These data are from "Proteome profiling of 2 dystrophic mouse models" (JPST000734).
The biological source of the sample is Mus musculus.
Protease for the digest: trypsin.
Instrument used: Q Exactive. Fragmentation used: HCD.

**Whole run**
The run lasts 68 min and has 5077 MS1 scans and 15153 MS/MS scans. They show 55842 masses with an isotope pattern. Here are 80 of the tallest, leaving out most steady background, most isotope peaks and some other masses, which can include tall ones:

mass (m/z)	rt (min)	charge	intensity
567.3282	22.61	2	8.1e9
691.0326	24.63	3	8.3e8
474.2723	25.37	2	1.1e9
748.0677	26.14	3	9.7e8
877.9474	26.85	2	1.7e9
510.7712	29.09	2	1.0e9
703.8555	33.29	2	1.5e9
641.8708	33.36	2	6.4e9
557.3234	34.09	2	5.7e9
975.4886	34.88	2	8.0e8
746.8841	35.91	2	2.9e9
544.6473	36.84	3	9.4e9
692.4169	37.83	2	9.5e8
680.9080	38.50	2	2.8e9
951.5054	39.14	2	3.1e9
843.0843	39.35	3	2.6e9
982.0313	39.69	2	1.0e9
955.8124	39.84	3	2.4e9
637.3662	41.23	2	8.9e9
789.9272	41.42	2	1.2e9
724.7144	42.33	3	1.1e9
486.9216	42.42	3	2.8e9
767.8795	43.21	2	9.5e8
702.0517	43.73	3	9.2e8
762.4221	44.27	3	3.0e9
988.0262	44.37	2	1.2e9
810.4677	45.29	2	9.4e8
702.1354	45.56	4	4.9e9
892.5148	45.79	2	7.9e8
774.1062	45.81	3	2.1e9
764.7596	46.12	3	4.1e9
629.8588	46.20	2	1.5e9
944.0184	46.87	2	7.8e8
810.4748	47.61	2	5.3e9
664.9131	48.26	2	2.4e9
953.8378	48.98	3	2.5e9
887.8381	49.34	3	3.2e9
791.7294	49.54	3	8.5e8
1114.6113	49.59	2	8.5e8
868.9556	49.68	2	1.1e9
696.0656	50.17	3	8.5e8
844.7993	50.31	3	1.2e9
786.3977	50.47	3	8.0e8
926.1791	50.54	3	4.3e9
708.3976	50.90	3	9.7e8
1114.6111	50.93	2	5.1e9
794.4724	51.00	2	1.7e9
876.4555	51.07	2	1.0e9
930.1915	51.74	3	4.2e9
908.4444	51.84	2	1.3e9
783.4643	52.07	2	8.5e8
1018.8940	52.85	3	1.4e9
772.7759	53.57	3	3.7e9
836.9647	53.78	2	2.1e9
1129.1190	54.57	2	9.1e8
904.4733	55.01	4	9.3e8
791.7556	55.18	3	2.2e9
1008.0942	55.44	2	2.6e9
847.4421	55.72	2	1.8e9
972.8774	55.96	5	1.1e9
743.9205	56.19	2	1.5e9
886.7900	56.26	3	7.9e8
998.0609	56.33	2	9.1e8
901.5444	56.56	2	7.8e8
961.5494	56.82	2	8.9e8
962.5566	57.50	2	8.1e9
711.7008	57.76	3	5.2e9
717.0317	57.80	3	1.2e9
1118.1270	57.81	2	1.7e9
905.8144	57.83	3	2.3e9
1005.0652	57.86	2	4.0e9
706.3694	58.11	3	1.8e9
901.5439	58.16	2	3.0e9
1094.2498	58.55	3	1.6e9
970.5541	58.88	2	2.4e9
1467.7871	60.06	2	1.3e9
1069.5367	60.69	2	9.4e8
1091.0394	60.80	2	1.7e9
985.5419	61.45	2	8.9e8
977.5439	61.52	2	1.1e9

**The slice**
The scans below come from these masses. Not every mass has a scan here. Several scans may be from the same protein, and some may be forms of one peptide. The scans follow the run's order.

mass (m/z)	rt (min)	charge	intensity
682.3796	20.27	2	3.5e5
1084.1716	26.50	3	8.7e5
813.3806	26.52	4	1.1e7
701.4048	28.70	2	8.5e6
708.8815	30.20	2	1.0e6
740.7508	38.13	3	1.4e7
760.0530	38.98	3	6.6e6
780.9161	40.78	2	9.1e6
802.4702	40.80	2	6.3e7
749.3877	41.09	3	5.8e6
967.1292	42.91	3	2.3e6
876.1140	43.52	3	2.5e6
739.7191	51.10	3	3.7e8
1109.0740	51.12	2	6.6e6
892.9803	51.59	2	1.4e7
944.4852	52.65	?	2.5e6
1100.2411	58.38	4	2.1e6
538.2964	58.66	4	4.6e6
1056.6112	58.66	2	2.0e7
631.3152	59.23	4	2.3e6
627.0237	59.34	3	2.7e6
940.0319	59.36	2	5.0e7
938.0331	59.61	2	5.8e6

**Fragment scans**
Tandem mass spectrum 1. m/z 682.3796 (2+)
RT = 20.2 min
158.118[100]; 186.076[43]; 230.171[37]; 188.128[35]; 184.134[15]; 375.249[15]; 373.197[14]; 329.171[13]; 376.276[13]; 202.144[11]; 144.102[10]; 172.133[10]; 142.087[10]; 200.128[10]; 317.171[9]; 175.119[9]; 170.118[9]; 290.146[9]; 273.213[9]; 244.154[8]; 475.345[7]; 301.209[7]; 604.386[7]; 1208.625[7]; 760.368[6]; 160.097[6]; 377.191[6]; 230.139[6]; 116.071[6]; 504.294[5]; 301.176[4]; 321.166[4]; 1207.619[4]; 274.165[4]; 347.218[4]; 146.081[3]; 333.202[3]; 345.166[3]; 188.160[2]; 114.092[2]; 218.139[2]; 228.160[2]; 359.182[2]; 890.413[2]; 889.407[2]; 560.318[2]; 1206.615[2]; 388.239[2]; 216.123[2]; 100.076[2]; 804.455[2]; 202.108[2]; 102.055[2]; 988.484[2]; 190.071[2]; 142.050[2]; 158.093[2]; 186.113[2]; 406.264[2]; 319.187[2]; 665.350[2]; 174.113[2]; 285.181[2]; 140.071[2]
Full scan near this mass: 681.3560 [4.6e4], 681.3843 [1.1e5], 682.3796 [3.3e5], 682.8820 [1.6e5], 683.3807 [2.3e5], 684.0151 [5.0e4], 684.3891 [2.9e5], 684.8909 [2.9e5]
Best candidate: [TMT6plex]-ASQEDEVK[TMT6plex]
Assignment confidence: 90%
Protein: E3 ubiquitin-protein ligase BRE1A (Rnf20, Q5DTM8)
What each peak is:
- intact tag, 230.171
- y1, 376.276
- a1, 273.213
- y2, 475.345
- b1, 301.209
- y3, 604.386
- b5, 760.368
- b6 isotope, 890.413
- b6, 889.407
- b2, 388.239
- immonium E, 102.055
- b7, 988.484

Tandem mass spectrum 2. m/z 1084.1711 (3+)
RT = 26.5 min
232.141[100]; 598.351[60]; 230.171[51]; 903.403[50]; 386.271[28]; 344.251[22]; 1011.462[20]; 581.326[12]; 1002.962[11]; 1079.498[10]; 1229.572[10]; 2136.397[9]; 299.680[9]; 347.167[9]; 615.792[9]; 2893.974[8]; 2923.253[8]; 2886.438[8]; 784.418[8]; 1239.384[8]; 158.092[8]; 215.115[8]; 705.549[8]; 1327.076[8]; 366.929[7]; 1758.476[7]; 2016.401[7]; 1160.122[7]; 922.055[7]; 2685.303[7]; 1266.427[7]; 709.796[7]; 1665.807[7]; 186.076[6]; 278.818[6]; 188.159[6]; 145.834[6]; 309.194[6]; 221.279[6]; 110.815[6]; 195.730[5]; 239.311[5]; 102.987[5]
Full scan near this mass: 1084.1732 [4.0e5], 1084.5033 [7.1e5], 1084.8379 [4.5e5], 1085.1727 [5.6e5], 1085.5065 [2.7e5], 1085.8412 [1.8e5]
Best candidate: [TMT6plex]-RPDGEGC[Carbamidomethyl]IDENEC[Carbamidomethyl]QTK[TMT6plex]PGIC[Carbamidomethyl]EN[Deamidated]GR
Assignment confidence: 90%
Protein: Fibrillin-1 (Fbn1, Q61554)
What each peak is:
- y2, 232.141
- b3, 598.351
- intact tag, 230.171
- y8, 903.403
- b1, 386.271
- y15²⁺, 1011.462
- b3-NH3, 581.326
- y15-NH3²⁺, 1002.962
- b9, 1229.572
- b3²⁺, 299.680
- y3, 347.167
- b5, 784.418
- y1-NH3, 158.092
- y2-NH3, 215.115
- y21²⁺, 1327.076

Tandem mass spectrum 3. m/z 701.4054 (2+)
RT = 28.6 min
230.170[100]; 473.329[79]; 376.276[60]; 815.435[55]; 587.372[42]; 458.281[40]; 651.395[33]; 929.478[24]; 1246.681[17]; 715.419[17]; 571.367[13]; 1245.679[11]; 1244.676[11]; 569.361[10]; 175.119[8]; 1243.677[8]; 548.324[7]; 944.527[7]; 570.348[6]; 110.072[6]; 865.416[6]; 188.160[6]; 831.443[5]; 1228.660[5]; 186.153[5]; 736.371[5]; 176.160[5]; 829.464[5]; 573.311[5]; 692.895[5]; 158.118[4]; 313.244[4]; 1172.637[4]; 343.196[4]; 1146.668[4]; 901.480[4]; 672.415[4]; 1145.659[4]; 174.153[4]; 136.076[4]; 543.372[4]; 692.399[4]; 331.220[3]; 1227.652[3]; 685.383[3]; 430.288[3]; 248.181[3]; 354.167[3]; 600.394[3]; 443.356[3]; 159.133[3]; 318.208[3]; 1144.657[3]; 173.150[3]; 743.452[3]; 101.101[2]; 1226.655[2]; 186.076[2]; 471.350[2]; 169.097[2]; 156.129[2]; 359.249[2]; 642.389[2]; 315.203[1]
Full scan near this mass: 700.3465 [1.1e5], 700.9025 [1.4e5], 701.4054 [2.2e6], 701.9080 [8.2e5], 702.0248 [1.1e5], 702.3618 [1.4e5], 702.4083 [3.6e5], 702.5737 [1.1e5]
Best candidate: [TMT6plex]-K[Succinyl]LEDNPK[TMT6plex]
Assignment confidence: 90%
Protein: Elongation factor 1-alpha 2 (Eef1a2, P62631)
What each peak is:
- intact tag, 230.170
- y2, 473.329
- y1, 376.276
- b4, 815.435
- y3, 587.372
- b1, 458.281
- b5, 929.478
- b2, 571.367
- y3-H2O, 569.361
- y6, 944.527
- y3-NH3, 570.348
- y5, 831.443
- p-NH3²⁺, 692.895
- a5, 901.480
- a3, 672.415
- a2, 543.372
- p-H2O²⁺, 692.399
- a1, 430.288
- y1-NH3, 359.249

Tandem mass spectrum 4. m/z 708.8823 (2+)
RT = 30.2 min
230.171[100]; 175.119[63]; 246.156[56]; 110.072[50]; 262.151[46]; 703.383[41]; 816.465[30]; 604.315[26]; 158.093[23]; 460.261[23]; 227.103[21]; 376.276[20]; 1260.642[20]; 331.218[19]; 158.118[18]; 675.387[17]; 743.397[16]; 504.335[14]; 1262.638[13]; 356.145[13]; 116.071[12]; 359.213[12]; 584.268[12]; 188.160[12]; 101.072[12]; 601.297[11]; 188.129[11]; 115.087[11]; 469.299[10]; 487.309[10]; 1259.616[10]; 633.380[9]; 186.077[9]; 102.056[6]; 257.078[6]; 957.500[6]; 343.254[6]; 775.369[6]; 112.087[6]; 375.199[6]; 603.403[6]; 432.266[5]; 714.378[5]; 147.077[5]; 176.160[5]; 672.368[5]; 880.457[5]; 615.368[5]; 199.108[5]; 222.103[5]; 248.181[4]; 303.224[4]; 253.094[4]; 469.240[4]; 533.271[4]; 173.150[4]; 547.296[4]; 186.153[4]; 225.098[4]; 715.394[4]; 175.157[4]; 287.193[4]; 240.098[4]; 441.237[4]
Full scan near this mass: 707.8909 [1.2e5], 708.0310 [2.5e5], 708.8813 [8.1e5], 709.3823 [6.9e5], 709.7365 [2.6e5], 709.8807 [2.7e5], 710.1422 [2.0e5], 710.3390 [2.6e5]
Best candidate: [TMT6plex]-TESGVLPEEAR
Assignment confidence: 99%
Protein: ATP-dependent RNA helicase DDX24 (Ddx24, Q9ESV0)
What each peak is:
- intact tag, 230.171
- y1, 175.119
- y2, 246.156
- b5, 703.383
- b6, 816.465
- b4, 604.315
- y1-NH3, 158.093
- b2, 460.261
- b1, 331.218
- a5, 675.387
- internal-PEE, 356.145
- y5-NH3, 584.268
- y5, 601.297
- immonium E, 102.056
- y9, 957.500
- immonium R-NH3, 112.087
- y3, 375.199
- a2, 432.266
- y6, 714.378
- a1, 303.224
- b3, 547.296

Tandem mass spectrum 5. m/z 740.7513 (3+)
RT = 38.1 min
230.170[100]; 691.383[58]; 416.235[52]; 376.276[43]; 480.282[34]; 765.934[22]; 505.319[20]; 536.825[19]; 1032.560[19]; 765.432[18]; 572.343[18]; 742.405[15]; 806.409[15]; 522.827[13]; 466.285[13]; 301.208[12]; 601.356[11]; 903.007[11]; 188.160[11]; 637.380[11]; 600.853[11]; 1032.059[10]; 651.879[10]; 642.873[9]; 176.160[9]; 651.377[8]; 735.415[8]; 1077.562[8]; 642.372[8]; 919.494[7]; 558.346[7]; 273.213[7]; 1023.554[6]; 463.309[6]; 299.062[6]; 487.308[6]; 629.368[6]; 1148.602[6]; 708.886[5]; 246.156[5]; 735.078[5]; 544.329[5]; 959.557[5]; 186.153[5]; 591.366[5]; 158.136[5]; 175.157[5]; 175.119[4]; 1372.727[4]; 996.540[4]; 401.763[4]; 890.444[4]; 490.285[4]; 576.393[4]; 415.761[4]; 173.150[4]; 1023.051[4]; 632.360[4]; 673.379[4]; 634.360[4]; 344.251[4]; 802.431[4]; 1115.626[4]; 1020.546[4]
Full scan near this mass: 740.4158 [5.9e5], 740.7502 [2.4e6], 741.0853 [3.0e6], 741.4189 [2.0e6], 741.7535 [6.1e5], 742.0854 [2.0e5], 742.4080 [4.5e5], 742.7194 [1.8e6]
Best candidate: [TMT6plex]-ADGK[TMT6plex]ELAGTLDGEEK[TMT6plex]
Assignment confidence: 99%
Protein: Pre-B-cell leukemia transcription factor-interacting protein 1 (Pbxip1, Q3TVI8)
What each peak is:
- intact tag, 230.170
- y4, 691.383
- b2, 416.235
- y1, 376.276
- b5²⁺, 480.282
- b11²⁺ isotope, 765.934
- y2, 505.319
- b6²⁺, 536.825
- b11²⁺, 765.432
- b7²⁺, 572.343
- y5, 806.409
- b1, 301.208
- b8²⁺ isotope, 601.356
- y13²⁺, 903.007
- b8²⁺, 600.853
- b9²⁺ isotope, 651.879
- b9-H2O²⁺ isotope, 642.873
- b9²⁺, 651.377
- p-NH3³⁺ isotope, 735.415
- y8, 1077.562
- b9-H2O²⁺, 642.372
- y6, 919.494
- a1, 273.213
- y2-H2O, 487.308
- y9, 1148.602
- p-NH3³⁺, 735.078
- internal-GK[TMT6plex]E, 544.329
- b5, 959.557
- y11-H2O, 1372.727
- b4²⁺, 415.761
- y3, 634.360
- y7, 1020.546

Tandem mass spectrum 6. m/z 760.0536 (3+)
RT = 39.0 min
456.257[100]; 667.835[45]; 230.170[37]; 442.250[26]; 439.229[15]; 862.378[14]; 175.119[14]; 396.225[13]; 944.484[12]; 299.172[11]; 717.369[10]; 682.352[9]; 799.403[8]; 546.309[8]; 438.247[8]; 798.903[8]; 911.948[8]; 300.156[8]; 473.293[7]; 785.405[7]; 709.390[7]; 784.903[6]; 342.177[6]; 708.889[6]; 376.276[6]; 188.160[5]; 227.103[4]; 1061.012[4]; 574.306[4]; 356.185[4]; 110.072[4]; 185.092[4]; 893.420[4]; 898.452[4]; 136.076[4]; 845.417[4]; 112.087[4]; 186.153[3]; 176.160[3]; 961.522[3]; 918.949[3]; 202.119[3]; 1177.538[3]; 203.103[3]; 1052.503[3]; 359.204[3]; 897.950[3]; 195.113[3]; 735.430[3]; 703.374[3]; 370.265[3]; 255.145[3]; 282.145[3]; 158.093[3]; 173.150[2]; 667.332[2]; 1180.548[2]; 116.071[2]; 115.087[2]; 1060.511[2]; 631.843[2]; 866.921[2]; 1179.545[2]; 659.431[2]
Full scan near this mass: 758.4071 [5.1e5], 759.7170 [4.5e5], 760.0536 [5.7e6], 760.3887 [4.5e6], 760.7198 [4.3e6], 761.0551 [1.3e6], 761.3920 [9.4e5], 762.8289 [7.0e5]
Best candidate: [TMT6plex]-PDSW[Dioxidation]DK[TMT6plex]DVYPEPPSR
Assignment confidence: 85%
Lower-ranked matches: something unlisted (prob. 15%)
Protein: NADH dehydrogenase [ubiquinone] 1 beta subcomplex subunit 10 (Ndufb10, Q9DCS9)
What each peak is:
- y4, 456.257
- b7²⁺, 667.835
- intact tag, 230.170
- b2, 442.250
- y4-NH3, 439.229
- b5, 862.378
- y1, 175.119
- y8, 944.484
- b8²⁺, 717.369
- y6, 682.352
- b9²⁺ isotope, 799.403
- y4-H2O, 438.247
- b9²⁺, 798.903
- b11²⁺, 911.948
- internal-DK[TMT6plex], 473.293
- y10²⁺ isotope, 709.390
- y3-NH3, 342.177
- y10²⁺, 708.889
- internal-PE, 227.103
- internal-PS, 185.092
- immonium Y, 136.076
- y7, 845.417
- immonium R-NH3, 112.087
- y13²⁺, 918.949
- y3, 359.204
- internal-PP, 195.113
- internal-PPS, 282.145
- y1-NH3, 158.093
- y12-NH3²⁺, 866.921

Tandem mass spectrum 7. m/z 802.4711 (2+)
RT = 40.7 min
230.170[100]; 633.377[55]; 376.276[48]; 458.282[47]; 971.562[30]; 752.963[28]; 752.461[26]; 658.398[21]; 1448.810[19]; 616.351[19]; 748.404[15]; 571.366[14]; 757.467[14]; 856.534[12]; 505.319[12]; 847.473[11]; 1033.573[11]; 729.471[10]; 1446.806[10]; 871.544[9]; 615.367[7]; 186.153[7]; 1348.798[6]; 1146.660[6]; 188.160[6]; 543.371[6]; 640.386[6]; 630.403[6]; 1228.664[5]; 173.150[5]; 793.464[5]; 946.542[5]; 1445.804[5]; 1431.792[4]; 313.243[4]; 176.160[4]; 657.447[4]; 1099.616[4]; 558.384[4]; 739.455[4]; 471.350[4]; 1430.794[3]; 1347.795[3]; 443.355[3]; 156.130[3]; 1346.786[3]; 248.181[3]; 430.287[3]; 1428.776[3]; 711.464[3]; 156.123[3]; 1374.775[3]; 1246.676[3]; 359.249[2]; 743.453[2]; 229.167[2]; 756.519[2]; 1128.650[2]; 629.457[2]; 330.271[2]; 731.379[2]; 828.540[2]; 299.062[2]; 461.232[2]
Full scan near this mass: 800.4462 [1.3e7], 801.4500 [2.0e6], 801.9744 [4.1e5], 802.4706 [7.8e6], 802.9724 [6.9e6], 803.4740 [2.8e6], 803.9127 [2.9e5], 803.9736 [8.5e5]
Best candidate: [TMT6plex]-K[Succinyl]LSVVDQEK[TMT6plex]
Assignment confidence: 90%
Protein: Beta-enolase (Eno3, P21550)
What each peak is:
- intact tag, 230.170
- y3, 633.377
- y1, 376.276
- b1, 458.282
- b6, 971.562
- b3, 658.398
- y3-NH3, 616.351
- y4, 748.404
- b2, 571.366
- b4, 757.467
- b5, 856.534
- y2, 505.319
- y5, 847.473
- y7, 1033.573
- a4, 729.471
- y3-H2O, 615.367
- y8, 1146.660
- a2, 543.371
- b3-H2O, 640.386
- a3, 630.403
- b8, 1228.664
- p-H2O²⁺, 793.464
- y6, 946.542
- b7, 1099.616
- b4-H2O, 739.455
- a1, 430.287
- y1-NH3, 359.249
- y8-H2O, 1128.650
- y4-NH3, 731.379
- a5, 828.540

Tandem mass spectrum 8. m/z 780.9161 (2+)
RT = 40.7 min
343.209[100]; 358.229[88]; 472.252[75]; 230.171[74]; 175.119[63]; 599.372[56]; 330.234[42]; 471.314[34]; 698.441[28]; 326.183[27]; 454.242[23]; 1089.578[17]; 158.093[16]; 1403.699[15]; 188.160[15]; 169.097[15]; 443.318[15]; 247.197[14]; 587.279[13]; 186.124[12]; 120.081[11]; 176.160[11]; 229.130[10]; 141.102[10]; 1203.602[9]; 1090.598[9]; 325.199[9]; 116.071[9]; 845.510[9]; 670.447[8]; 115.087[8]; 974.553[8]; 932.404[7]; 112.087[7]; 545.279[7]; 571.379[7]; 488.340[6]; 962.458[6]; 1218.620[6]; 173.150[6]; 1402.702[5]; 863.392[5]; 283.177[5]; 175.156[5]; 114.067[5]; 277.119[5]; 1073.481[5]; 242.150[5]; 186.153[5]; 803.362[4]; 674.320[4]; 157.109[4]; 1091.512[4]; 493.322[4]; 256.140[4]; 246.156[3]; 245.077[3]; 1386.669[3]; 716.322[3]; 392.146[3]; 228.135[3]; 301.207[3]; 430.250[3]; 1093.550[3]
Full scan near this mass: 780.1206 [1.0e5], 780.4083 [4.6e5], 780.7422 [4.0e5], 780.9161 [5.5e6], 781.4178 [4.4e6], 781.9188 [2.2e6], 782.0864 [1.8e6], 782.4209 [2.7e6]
Best candidate: [TMT6plex]-QIQVFEDEPAR
Assignment confidence: 99%
Protein: Interleukin-1 receptor accessory protein (Il1rap, Q61730)
What each peak is:
- y3, 343.209
- b1, 358.229
- y4, 472.252
- intact tag, 230.171
- y1, 175.119
- b3, 599.372
- a1, 330.234
- b2, 471.314
- b4, 698.441
- y3-NH3, 326.183
- y4-H2O, 454.242
- b7, 1089.578
- y1-NH3, 158.093
- internal-PA, 169.097
- a2, 443.318
- y5, 587.279
- immonium F, 120.081
- y2-NH3, 229.130
- internal-PA-CO, 141.102
- y10, 1203.602
- y3-H2O, 325.199
- b5, 845.510
- a4, 670.447
- b6, 974.553
- immonium R-NH3, 112.087
- a3, 571.379
- y8, 962.458
- b8, 1218.620
- y7, 863.392
- internal-FE, 277.119
- internal-IQ, 242.150
- y1-H2O, 157.109
- y2, 246.156
- internal-ED, 245.077
- y6, 716.322
- internal-FED, 392.146
- internal-QV, 228.135

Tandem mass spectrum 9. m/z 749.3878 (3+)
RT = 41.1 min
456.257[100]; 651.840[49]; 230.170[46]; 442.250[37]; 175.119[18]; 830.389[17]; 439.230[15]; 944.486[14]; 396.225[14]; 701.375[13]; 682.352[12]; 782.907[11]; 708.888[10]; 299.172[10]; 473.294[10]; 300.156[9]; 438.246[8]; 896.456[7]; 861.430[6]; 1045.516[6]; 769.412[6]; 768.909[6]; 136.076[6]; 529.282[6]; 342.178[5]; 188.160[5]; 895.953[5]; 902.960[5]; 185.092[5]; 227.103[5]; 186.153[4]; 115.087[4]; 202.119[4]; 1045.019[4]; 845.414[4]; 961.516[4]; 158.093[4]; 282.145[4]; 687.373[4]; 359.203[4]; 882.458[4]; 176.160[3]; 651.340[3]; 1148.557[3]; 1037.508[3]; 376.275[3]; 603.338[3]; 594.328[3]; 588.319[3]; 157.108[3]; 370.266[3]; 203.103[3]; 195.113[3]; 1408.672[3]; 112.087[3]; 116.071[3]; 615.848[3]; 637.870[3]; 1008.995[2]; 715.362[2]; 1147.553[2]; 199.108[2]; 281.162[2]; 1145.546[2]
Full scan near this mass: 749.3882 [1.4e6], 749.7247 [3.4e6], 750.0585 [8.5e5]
Compared with scan 6, this peptide measures about 32.00 Da lighter. Shared peaks include scan 6's b2, y1, y3, y4, y6, y7, y8 and y10²⁺. Shifted by that mass, divided by the ion's charge: that scan's b5 to 830.389, b7²⁺ to 651.840, b8²⁺ to 701.375, b9²⁺ to 782.907, b11²⁺ to 895.953.
Best candidate: [TMT6plex]-PDSWDK[TMT6plex]DVYPEPPSR
Assignment confidence: 99%
Protein: NADH dehydrogenase [ubiquinone] 1 beta subcomplex subunit 10 (Ndufb10, Q9DCS9)
What each peak is:
- y4, 456.257
- b7²⁺, 651.840
- intact tag, 230.170
- b2, 442.250
- y1, 175.119
- b5, 830.389
- y4-NH3, 439.230
- y8, 944.486
- b8²⁺, 701.375
- y6, 682.352
- b9²⁺, 782.907
- y10²⁺, 708.888
- internal-DK[TMT6plex], 473.294
- y4-H2O, 438.246
- b11²⁺ isotope, 896.456
- immonium Y, 136.076
- b3, 529.282
- y3-NH3, 342.178
- b11²⁺, 895.953
- y13²⁺, 902.960
- internal-PS, 185.092
- internal-PE, 227.103
- y7, 845.414
- y1-NH3, 158.093
- internal-PPS, 282.145
- y3, 359.203
- b6²⁺, 594.328
- internal-DK[TMT6plex]D, 588.319
- y1-H2O, 157.108
- internal-PP, 195.113
- immonium R-NH3, 112.087
- b4, 715.362
- internal-PE-CO, 199.108

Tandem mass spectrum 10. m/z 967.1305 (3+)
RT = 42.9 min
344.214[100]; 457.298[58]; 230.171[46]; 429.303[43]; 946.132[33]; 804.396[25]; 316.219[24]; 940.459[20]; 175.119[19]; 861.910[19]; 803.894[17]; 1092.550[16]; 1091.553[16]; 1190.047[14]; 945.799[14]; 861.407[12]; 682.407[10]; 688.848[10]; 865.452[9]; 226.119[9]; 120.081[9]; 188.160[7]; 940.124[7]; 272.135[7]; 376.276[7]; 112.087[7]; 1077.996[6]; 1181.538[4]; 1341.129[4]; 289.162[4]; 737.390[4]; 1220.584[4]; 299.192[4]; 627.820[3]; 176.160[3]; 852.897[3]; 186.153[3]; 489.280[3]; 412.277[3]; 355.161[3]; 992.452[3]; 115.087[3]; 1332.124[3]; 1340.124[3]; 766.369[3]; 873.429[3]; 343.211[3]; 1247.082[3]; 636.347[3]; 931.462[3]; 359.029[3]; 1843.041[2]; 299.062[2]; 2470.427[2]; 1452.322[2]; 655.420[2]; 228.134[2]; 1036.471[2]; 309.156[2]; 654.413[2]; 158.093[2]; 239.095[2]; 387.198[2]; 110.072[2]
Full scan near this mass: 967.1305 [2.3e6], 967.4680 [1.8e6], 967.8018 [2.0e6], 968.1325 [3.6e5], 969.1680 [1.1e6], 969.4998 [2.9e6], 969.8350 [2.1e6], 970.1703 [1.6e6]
Best candidate: [TMT6plex]-NIPQM[Oxidation]SFDDTEREPEQTFSLNR
Assignment confidence: 99%
Protein: PITH domain-containing protein 1 (Pithd1, Q8BWR2)
What each peak is:
- b1, 344.214
- b2, 457.298
- intact tag, 230.171
- a2, 429.303
- p-CH4SO³⁺ isotope, 946.132
- y13²⁺ isotope, 804.396
- a1, 316.219
- y1, 175.119
- y14²⁺ isotope, 861.910
- y13²⁺, 803.894
- y9 isotope, 1092.550
- y9, 1091.553
- p-CH4SO³⁺, 945.799
- y14²⁺, 861.407
- b4, 682.407
- y11²⁺, 688.848
- y7, 865.452
- internal-PQ, 226.119
- immonium F, 120.081
- y2-NH3, 272.135
- immonium R-NH3, 112.087
- y2, 289.162
- y6, 737.390
- y10, 1220.584
- y14-NH3²⁺, 852.897
- y4, 489.280
- internal-PEQ, 355.161
- y16²⁺, 992.452
- y5, 636.347
- internal-LN, 228.134
- a4, 654.413
- y1-NH3, 158.093
- internal-TER, 387.198

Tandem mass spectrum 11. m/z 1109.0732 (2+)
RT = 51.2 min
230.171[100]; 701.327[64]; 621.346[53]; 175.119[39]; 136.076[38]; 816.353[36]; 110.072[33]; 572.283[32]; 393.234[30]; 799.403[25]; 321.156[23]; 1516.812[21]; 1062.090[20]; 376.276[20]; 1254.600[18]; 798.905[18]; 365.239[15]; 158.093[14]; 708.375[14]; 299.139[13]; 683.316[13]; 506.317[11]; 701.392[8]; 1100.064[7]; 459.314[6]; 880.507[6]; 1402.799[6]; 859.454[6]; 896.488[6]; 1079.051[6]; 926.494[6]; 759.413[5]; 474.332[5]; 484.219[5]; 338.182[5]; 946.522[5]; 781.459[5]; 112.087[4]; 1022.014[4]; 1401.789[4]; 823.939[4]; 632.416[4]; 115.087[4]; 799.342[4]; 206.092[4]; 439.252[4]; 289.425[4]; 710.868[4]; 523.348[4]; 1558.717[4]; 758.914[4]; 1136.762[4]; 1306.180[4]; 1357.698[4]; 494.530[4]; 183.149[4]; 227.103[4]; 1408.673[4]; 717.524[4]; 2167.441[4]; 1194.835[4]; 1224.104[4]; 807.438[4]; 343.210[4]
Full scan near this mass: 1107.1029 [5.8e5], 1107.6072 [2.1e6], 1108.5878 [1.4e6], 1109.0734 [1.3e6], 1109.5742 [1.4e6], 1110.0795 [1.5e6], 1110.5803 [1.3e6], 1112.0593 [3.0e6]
Best candidate: [TMT6plex]-YLDSVRPLLDDEAYYR
Assignment confidence: 99%
Protein: Carnitine O-palmitoyltransferase 1, muscle isoform (Cpt1b, Q924X2)
What each peak is:
- intact tag, 230.171
- y5, 701.327
- b3, 621.346
- y1, 175.119
- immonium Y, 136.076
- y6, 816.353
- y4, 572.283
- b1, 393.234
- y13²⁺ isotope, 799.403
- y2-NH3, 321.156
- b11, 1516.812
- y10, 1254.600
- y13²⁺, 798.905
- a1, 365.239
- y1-NH3, 158.093
- b4, 708.375
- y5-H2O, 683.316
- b2, 506.317
- p-H2O²⁺, 1100.064
- b10 isotope, 1402.799
- b11²⁺ isotope, 759.413
- y3-NH3, 484.219
- y2, 338.182
- b6-NH3, 946.522
- immonium R-NH3, 112.087
- b15²⁺, 1022.014
- b10, 1401.789
- internal-PLLD, 439.252
- b11²⁺, 758.914
- b5, 807.438
- internal-SVR, 343.210

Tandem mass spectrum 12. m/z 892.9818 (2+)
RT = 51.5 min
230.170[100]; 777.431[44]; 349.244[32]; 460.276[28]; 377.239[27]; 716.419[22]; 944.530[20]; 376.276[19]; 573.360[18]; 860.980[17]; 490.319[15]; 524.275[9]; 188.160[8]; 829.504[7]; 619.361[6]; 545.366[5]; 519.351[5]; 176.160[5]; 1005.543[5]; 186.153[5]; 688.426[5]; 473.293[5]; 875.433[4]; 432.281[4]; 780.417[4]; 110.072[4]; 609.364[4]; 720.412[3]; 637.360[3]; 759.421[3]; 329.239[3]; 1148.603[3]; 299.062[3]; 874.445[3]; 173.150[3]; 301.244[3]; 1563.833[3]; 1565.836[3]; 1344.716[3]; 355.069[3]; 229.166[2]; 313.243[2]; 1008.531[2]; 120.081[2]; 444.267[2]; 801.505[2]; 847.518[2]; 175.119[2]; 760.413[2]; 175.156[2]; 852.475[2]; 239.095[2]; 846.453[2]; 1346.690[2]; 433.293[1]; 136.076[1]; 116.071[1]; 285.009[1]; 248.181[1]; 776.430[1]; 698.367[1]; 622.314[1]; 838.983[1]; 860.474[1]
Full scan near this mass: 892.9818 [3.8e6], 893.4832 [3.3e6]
Best candidate: [TMT6plex]-FM[Oxidation]IE[Methyl]LDGTENK[TMT6plex]
Assignment confidence: 90%
Protein: Beta-enolase (Eno3, P21550)
What each peak is:
- intact tag, 230.170
- y5, 777.431
- a1, 349.244
- b2-CH4SO, 460.276
- b1, 377.239
- b4-CH4SO, 716.419
- b6-CH4SO, 944.530
- y1, 376.276
- b3-CH4SO, 573.360
- p-CH4SO²⁺, 860.980
- y2, 490.319
- b2, 524.275
- b5-CH4SO, 829.504
- y3, 619.361
- y7, 1005.543
- y2-NH3, 473.293
- y6-NH3, 875.433
- b4, 780.417
- a3, 609.364
- y4, 720.412
- b3, 637.360
- y5-H2O, 759.421
- y8, 1148.603
- y6-H2O, 874.445
- y10-CH4SO, 1344.716
- b6, 1008.531
- immonium F, 120.081

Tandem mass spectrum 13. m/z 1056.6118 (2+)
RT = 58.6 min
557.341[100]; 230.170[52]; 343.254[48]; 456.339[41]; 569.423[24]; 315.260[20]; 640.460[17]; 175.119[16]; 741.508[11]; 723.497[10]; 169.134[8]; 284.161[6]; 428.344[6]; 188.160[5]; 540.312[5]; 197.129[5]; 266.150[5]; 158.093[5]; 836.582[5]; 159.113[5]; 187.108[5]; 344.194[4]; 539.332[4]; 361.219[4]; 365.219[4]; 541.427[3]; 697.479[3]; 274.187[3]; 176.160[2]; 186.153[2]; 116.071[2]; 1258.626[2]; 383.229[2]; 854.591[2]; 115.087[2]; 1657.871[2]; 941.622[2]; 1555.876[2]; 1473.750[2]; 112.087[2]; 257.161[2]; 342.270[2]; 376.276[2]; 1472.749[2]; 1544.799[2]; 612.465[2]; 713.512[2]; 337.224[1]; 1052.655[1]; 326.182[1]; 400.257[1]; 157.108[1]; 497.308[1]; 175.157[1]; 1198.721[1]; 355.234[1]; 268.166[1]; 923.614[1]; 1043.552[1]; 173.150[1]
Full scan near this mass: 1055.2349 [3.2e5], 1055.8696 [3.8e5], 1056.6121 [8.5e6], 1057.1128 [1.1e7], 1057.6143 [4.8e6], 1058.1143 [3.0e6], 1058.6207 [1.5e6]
Best candidate: [TMT6plex]-LLLATISEQELDPVSVR
Assignment confidence: 99%
Protein: Integrin alpha-7 (Itga7, Q61738)
What each peak is:
- y5, 557.341
- intact tag, 230.170
- b1, 343.254
- b2, 456.339
- b3, 569.423
- a1, 315.260
- b4, 640.460
- y1, 175.119
- b5, 741.508
- b5-H2O, 723.497
- internal-PV-CO, 169.134
- internal-PVS, 284.161
- a2, 428.344
- y5-NH3, 540.312
- internal-PV, 197.129
- internal-PVS-H2O, 266.150
- y1-NH3, 158.093
- b6-H2O, 836.582
- internal-VS-CO, 159.113
- internal-VS, 187.108
- y3-NH3, 344.194
- y5-H2O, 539.332
- y3, 361.219
- a3, 541.427
- y2, 274.187
- y11, 1258.626
- internal-PVSV, 383.229
- b6, 854.591
- b7, 941.622
- b12, 1555.876
- y13 isotope, 1473.750
- immonium R-NH3, 112.087
- y2-NH3, 257.161
- y13, 1472.749
- a4, 612.465
- a5, 713.512
- b8-H2O, 1052.655
- y1-H2O, 157.108
- b9, 1198.721
- b7-H2O, 923.614

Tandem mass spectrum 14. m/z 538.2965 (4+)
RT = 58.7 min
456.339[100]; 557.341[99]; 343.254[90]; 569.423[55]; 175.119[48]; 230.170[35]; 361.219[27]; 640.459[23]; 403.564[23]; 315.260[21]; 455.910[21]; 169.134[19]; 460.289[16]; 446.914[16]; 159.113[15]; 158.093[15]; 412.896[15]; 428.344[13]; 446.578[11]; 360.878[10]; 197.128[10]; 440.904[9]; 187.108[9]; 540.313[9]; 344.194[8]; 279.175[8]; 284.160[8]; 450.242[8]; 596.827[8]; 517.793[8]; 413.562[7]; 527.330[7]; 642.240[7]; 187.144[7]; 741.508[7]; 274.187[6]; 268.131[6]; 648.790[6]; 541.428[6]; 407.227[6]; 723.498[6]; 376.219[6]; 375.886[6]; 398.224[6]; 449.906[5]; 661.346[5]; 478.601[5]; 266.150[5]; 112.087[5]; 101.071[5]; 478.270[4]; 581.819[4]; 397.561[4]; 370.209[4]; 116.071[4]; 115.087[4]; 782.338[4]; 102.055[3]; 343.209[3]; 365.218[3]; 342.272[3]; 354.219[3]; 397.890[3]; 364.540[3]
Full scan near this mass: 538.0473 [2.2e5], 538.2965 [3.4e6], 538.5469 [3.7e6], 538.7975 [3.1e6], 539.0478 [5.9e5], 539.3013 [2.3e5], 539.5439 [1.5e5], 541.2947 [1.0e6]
Compared with scan 13, the neutral mass is about 37.95 Da heavier. Recurring here: scan 13's b2, b3, b4, b5, y1, y2, y3 and y5.
Best candidate: [TMT6plex]-LLLATISEQELDPVSVR, carrying a calcium ion in place of two protons (+37.947 Da) at an undetermined site
Assignment confidence: 90%
Protein: Integrin alpha-7 (Itga7, Q61738)
What each peak is:
- b2, 456.339
- y5, 557.341
- b1, 343.254
- b3, 569.423
- y1, 175.119
- intact tag, 230.170
- y3, 361.219
- b4, 640.459
- a1, 315.260
- internal-PV-CO, 169.134
- y4, 460.289
- internal-VS-CO, 159.113
- y1-NH3, 158.093
- a2, 428.344
- internal-PV, 197.128
- internal-VS, 187.108
- y5-NH3, 540.313
- y3-NH3, 344.194
- y5²⁺, 279.175
- internal-PVS, 284.160
- b5, 741.508
- y2, 274.187
- y11²⁺, 648.790
- a3, 541.428
- b5-H2O, 723.498
- internal-PVS-H2O, 266.150
- immonium R-NH3, 112.087
- immonium Q, 101.071
- immonium E, 102.055
- y3-H2O, 343.209

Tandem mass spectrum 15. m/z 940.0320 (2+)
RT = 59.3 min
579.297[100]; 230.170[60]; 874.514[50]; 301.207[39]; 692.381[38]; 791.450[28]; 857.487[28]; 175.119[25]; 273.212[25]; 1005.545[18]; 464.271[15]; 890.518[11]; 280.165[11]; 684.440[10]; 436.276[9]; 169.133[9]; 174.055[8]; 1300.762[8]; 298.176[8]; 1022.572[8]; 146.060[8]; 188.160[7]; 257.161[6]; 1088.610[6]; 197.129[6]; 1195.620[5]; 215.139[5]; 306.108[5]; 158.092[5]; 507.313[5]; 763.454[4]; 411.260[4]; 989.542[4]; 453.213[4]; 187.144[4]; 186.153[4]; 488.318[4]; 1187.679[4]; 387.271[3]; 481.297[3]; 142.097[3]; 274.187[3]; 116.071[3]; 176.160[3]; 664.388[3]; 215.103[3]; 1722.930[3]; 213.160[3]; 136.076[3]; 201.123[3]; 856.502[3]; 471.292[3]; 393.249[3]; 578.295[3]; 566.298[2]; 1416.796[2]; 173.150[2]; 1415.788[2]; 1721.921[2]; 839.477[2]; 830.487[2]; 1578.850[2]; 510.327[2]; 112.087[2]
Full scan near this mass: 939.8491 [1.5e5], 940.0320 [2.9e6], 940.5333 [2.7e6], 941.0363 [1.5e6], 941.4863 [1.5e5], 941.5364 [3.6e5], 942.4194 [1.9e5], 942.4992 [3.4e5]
Best candidate: [TMT6plex]-AYDLVVDW[Trp->Kynurenin]PVTLVR
Assignment confidence: 90%
Protein: NADH dehydrogenase [ubiquinone] 1 beta subcomplex subunit 10 (Ndufb10, Q9DCS9)
What each peak is:
- b3, 579.297
- intact tag, 230.170
- y7, 874.514
- b1, 301.207
- b4, 692.381
- b5, 791.450
- y7-NH3, 857.487
- y1, 175.119
- a1, 273.212
- b7, 1005.545
- b2, 464.271
- b6, 890.518
- internal-PVT-H2O, 280.165
- y6, 684.440
- a2, 436.276
- internal-PV-CO, 169.133
- y11, 1300.762
- internal-PVT, 298.176
- y2-NH3, 257.161
- y9, 1088.610
- internal-PV, 197.129
- b8, 1195.620
- internal-TL, 215.139
- internal-DW[Trp->Kynurenin], 306.108
- y1-NH3, 158.092
- a5, 763.454
- internal-PVTL, 411.260
- y8, 989.542
- internal-TL-CO, 187.144
- y4, 488.318
- y10, 1187.679
- y3, 387.271
- y2, 274.187
- a4, 664.388
- internal-VD, 215.103
- internal-LV, 213.160
- immonium Y, 136.076
- internal-VT, 201.123
- y7-H2O, 856.502
- y4-NH3, 471.292
- y12 isotope, 1416.796
- y12, 1415.788
- y13, 1578.850
- internal-PVTLV, 510.327
- immonium R-NH3, 112.087

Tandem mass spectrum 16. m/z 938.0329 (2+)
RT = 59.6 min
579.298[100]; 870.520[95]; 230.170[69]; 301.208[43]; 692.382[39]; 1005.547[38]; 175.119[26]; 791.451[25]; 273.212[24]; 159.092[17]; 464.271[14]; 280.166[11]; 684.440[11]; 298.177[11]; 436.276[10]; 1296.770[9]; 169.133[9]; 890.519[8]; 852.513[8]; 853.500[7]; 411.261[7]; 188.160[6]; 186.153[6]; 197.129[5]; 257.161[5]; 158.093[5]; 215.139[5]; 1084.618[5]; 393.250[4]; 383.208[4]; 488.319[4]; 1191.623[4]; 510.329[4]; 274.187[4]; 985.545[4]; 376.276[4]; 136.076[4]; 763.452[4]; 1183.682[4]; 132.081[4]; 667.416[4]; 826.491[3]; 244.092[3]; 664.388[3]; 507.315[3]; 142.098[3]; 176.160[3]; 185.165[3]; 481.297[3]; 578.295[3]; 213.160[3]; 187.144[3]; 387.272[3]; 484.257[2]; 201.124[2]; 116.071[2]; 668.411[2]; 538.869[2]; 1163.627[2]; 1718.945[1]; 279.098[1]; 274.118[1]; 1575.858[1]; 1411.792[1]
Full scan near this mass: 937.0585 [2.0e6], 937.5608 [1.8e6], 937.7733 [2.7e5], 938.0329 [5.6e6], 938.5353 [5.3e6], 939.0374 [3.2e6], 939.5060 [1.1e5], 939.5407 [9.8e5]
Relative to scan 15, this peptide measures about 4.00 Da lighter. Recurring here: that scan's b5, b6, b7, y1, y2, y3, y4 and y6. Shifted by that mass: scan 15's b8 to 1191.623, y7 to 870.520, y8 to 985.545, y9 to 1084.618, y10 to 1183.682.
Best candidate: [TMT6plex]-AYDLVVDWPVTLVR
Assignment confidence: 99%
Protein: NADH dehydrogenase [ubiquinone] 1 beta subcomplex subunit 10 (Ndufb10, Q9DCS9)
What each peak is:
- b3, 579.298
- y7, 870.520
- intact tag, 230.170
- b1, 301.208
- b4, 692.382
- b7, 1005.547
- y1, 175.119
- b5, 791.451
- a1, 273.212
- immonium W, 159.092
- b2, 464.271
- internal-PVT-H2O, 280.166
- y6, 684.440
- internal-PVT, 298.177
- a2, 436.276
- y11, 1296.770
- internal-PV-CO, 169.133
- b6, 890.519
- y7-H2O, 852.513
- y7-NH3, 853.500
- internal-PVTL, 411.261
- internal-PV, 197.129
- y2-NH3, 257.161
- y1-NH3, 158.093
- internal-TL, 215.139
- y9, 1084.618
- internal-WPV, 383.208
- y4, 488.319
- b8, 1191.623
- internal-PVTLV, 510.329
- y2, 274.187
- y8, 985.545
- immonium Y, 136.076
- a5, 763.452
- y10, 1183.682
- y6-NH3, 667.416
- a4, 664.388
- internal-LV-CO, 185.165
- internal-LV, 213.160
- internal-TL-CO, 187.144
- y3, 387.272
- internal-WPVT, 484.257
- internal-VT, 201.124
- a8, 1163.627
- internal-YD, 279.098
- y12, 1411.792

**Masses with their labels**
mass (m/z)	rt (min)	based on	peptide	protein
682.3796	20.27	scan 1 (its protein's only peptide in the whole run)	[TMT6plex]-ASQEDEVK[TMT6plex]	Rnf20 (rests on one peptide)
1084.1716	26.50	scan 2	[TMT6plex]-RPDGEGC[Carbamidomethyl]IDENEC[Carbamidomethyl]QTK[TMT6plex]PGIC[Carbamidomethyl]EN[Deamidated]GR	Fbn1
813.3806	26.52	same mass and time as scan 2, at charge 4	[TMT6plex]-RPDGEGC[Carbamidomethyl]IDENEC[Carbamidomethyl]QTK[TMT6plex]PGIC[Carbamidomethyl]EN[Deamidated]GR	Fbn1
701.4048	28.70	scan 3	[TMT6plex]-K[Succinyl]LEDNPK[TMT6plex]	Eef1a2
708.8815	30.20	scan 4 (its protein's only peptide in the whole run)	[TMT6plex]-TESGVLPEEAR	Ddx24 (rests on one peptide)
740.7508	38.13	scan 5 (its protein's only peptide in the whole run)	[TMT6plex]-ADGK[TMT6plex]ELAGTLDGEEK[TMT6plex]	Pbxip1 (rests on one peptide)
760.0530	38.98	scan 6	[TMT6plex]-PDSW[Dioxidation]DK[TMT6plex]DVYPEPPSR	Ndufb10
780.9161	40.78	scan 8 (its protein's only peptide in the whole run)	[TMT6plex]-QIQVFEDEPAR	Il1rap (rests on one peptide)
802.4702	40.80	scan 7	[TMT6plex]-K[Succinyl]LSVVDQEK[TMT6plex]	Eno3
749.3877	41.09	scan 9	[TMT6plex]-PDSWDK[TMT6plex]DVYPEPPSR	Ndufb10
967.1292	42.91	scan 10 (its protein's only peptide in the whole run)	[TMT6plex]-NIPQM[Oxidation]SFDDTEREPEQTFSLNR	Pithd1 (rests on one peptide)
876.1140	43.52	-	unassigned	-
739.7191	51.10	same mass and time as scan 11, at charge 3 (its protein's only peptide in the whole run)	[TMT6plex]-YLDSVRPLLDDEAYYR	Cpt1b (rests on one peptide)
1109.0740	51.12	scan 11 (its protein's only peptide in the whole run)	[TMT6plex]-YLDSVRPLLDDEAYYR	Cpt1b (rests on one peptide)
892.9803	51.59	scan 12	[TMT6plex]-FM[Oxidation]IE[Methyl]LDGTENK[TMT6plex]	Eno3
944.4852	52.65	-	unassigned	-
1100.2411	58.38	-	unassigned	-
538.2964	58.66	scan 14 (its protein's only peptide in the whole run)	[TMT6plex]-LLLATISEQELDPVSVR, carrying a calcium ion in place of two protons (+37.947 Da) at an undetermined site	Itga7 (rests on one peptide)
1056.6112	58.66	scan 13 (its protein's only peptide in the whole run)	[TMT6plex]-LLLATISEQELDPVSVR	Itga7 (rests on one peptide)
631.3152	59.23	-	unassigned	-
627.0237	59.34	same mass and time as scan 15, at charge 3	[TMT6plex]-AYDLVVDW[Trp->Kynurenin]PVTLVR	Ndufb10
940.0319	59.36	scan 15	[TMT6plex]-AYDLVVDW[Trp->Kynurenin]PVTLVR	Ndufb10
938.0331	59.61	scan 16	[TMT6plex]-AYDLVVDWPVTLVR	Ndufb10

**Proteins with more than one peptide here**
- Scans 6, 9, 15 and 16: 2 peptides of NADH dehydrogenase [ubiquinone] 1 beta subcomplex subunit 10 (Ndufb10, Q9DCS9). These scans cover residues 2-16 and 36-49 of its 176 residues.
- Scans 7 and 12: 2 peptides of Beta-enolase (Eno3, P21550). These scans cover residues 81-89 and 93-103 of its 434 residues.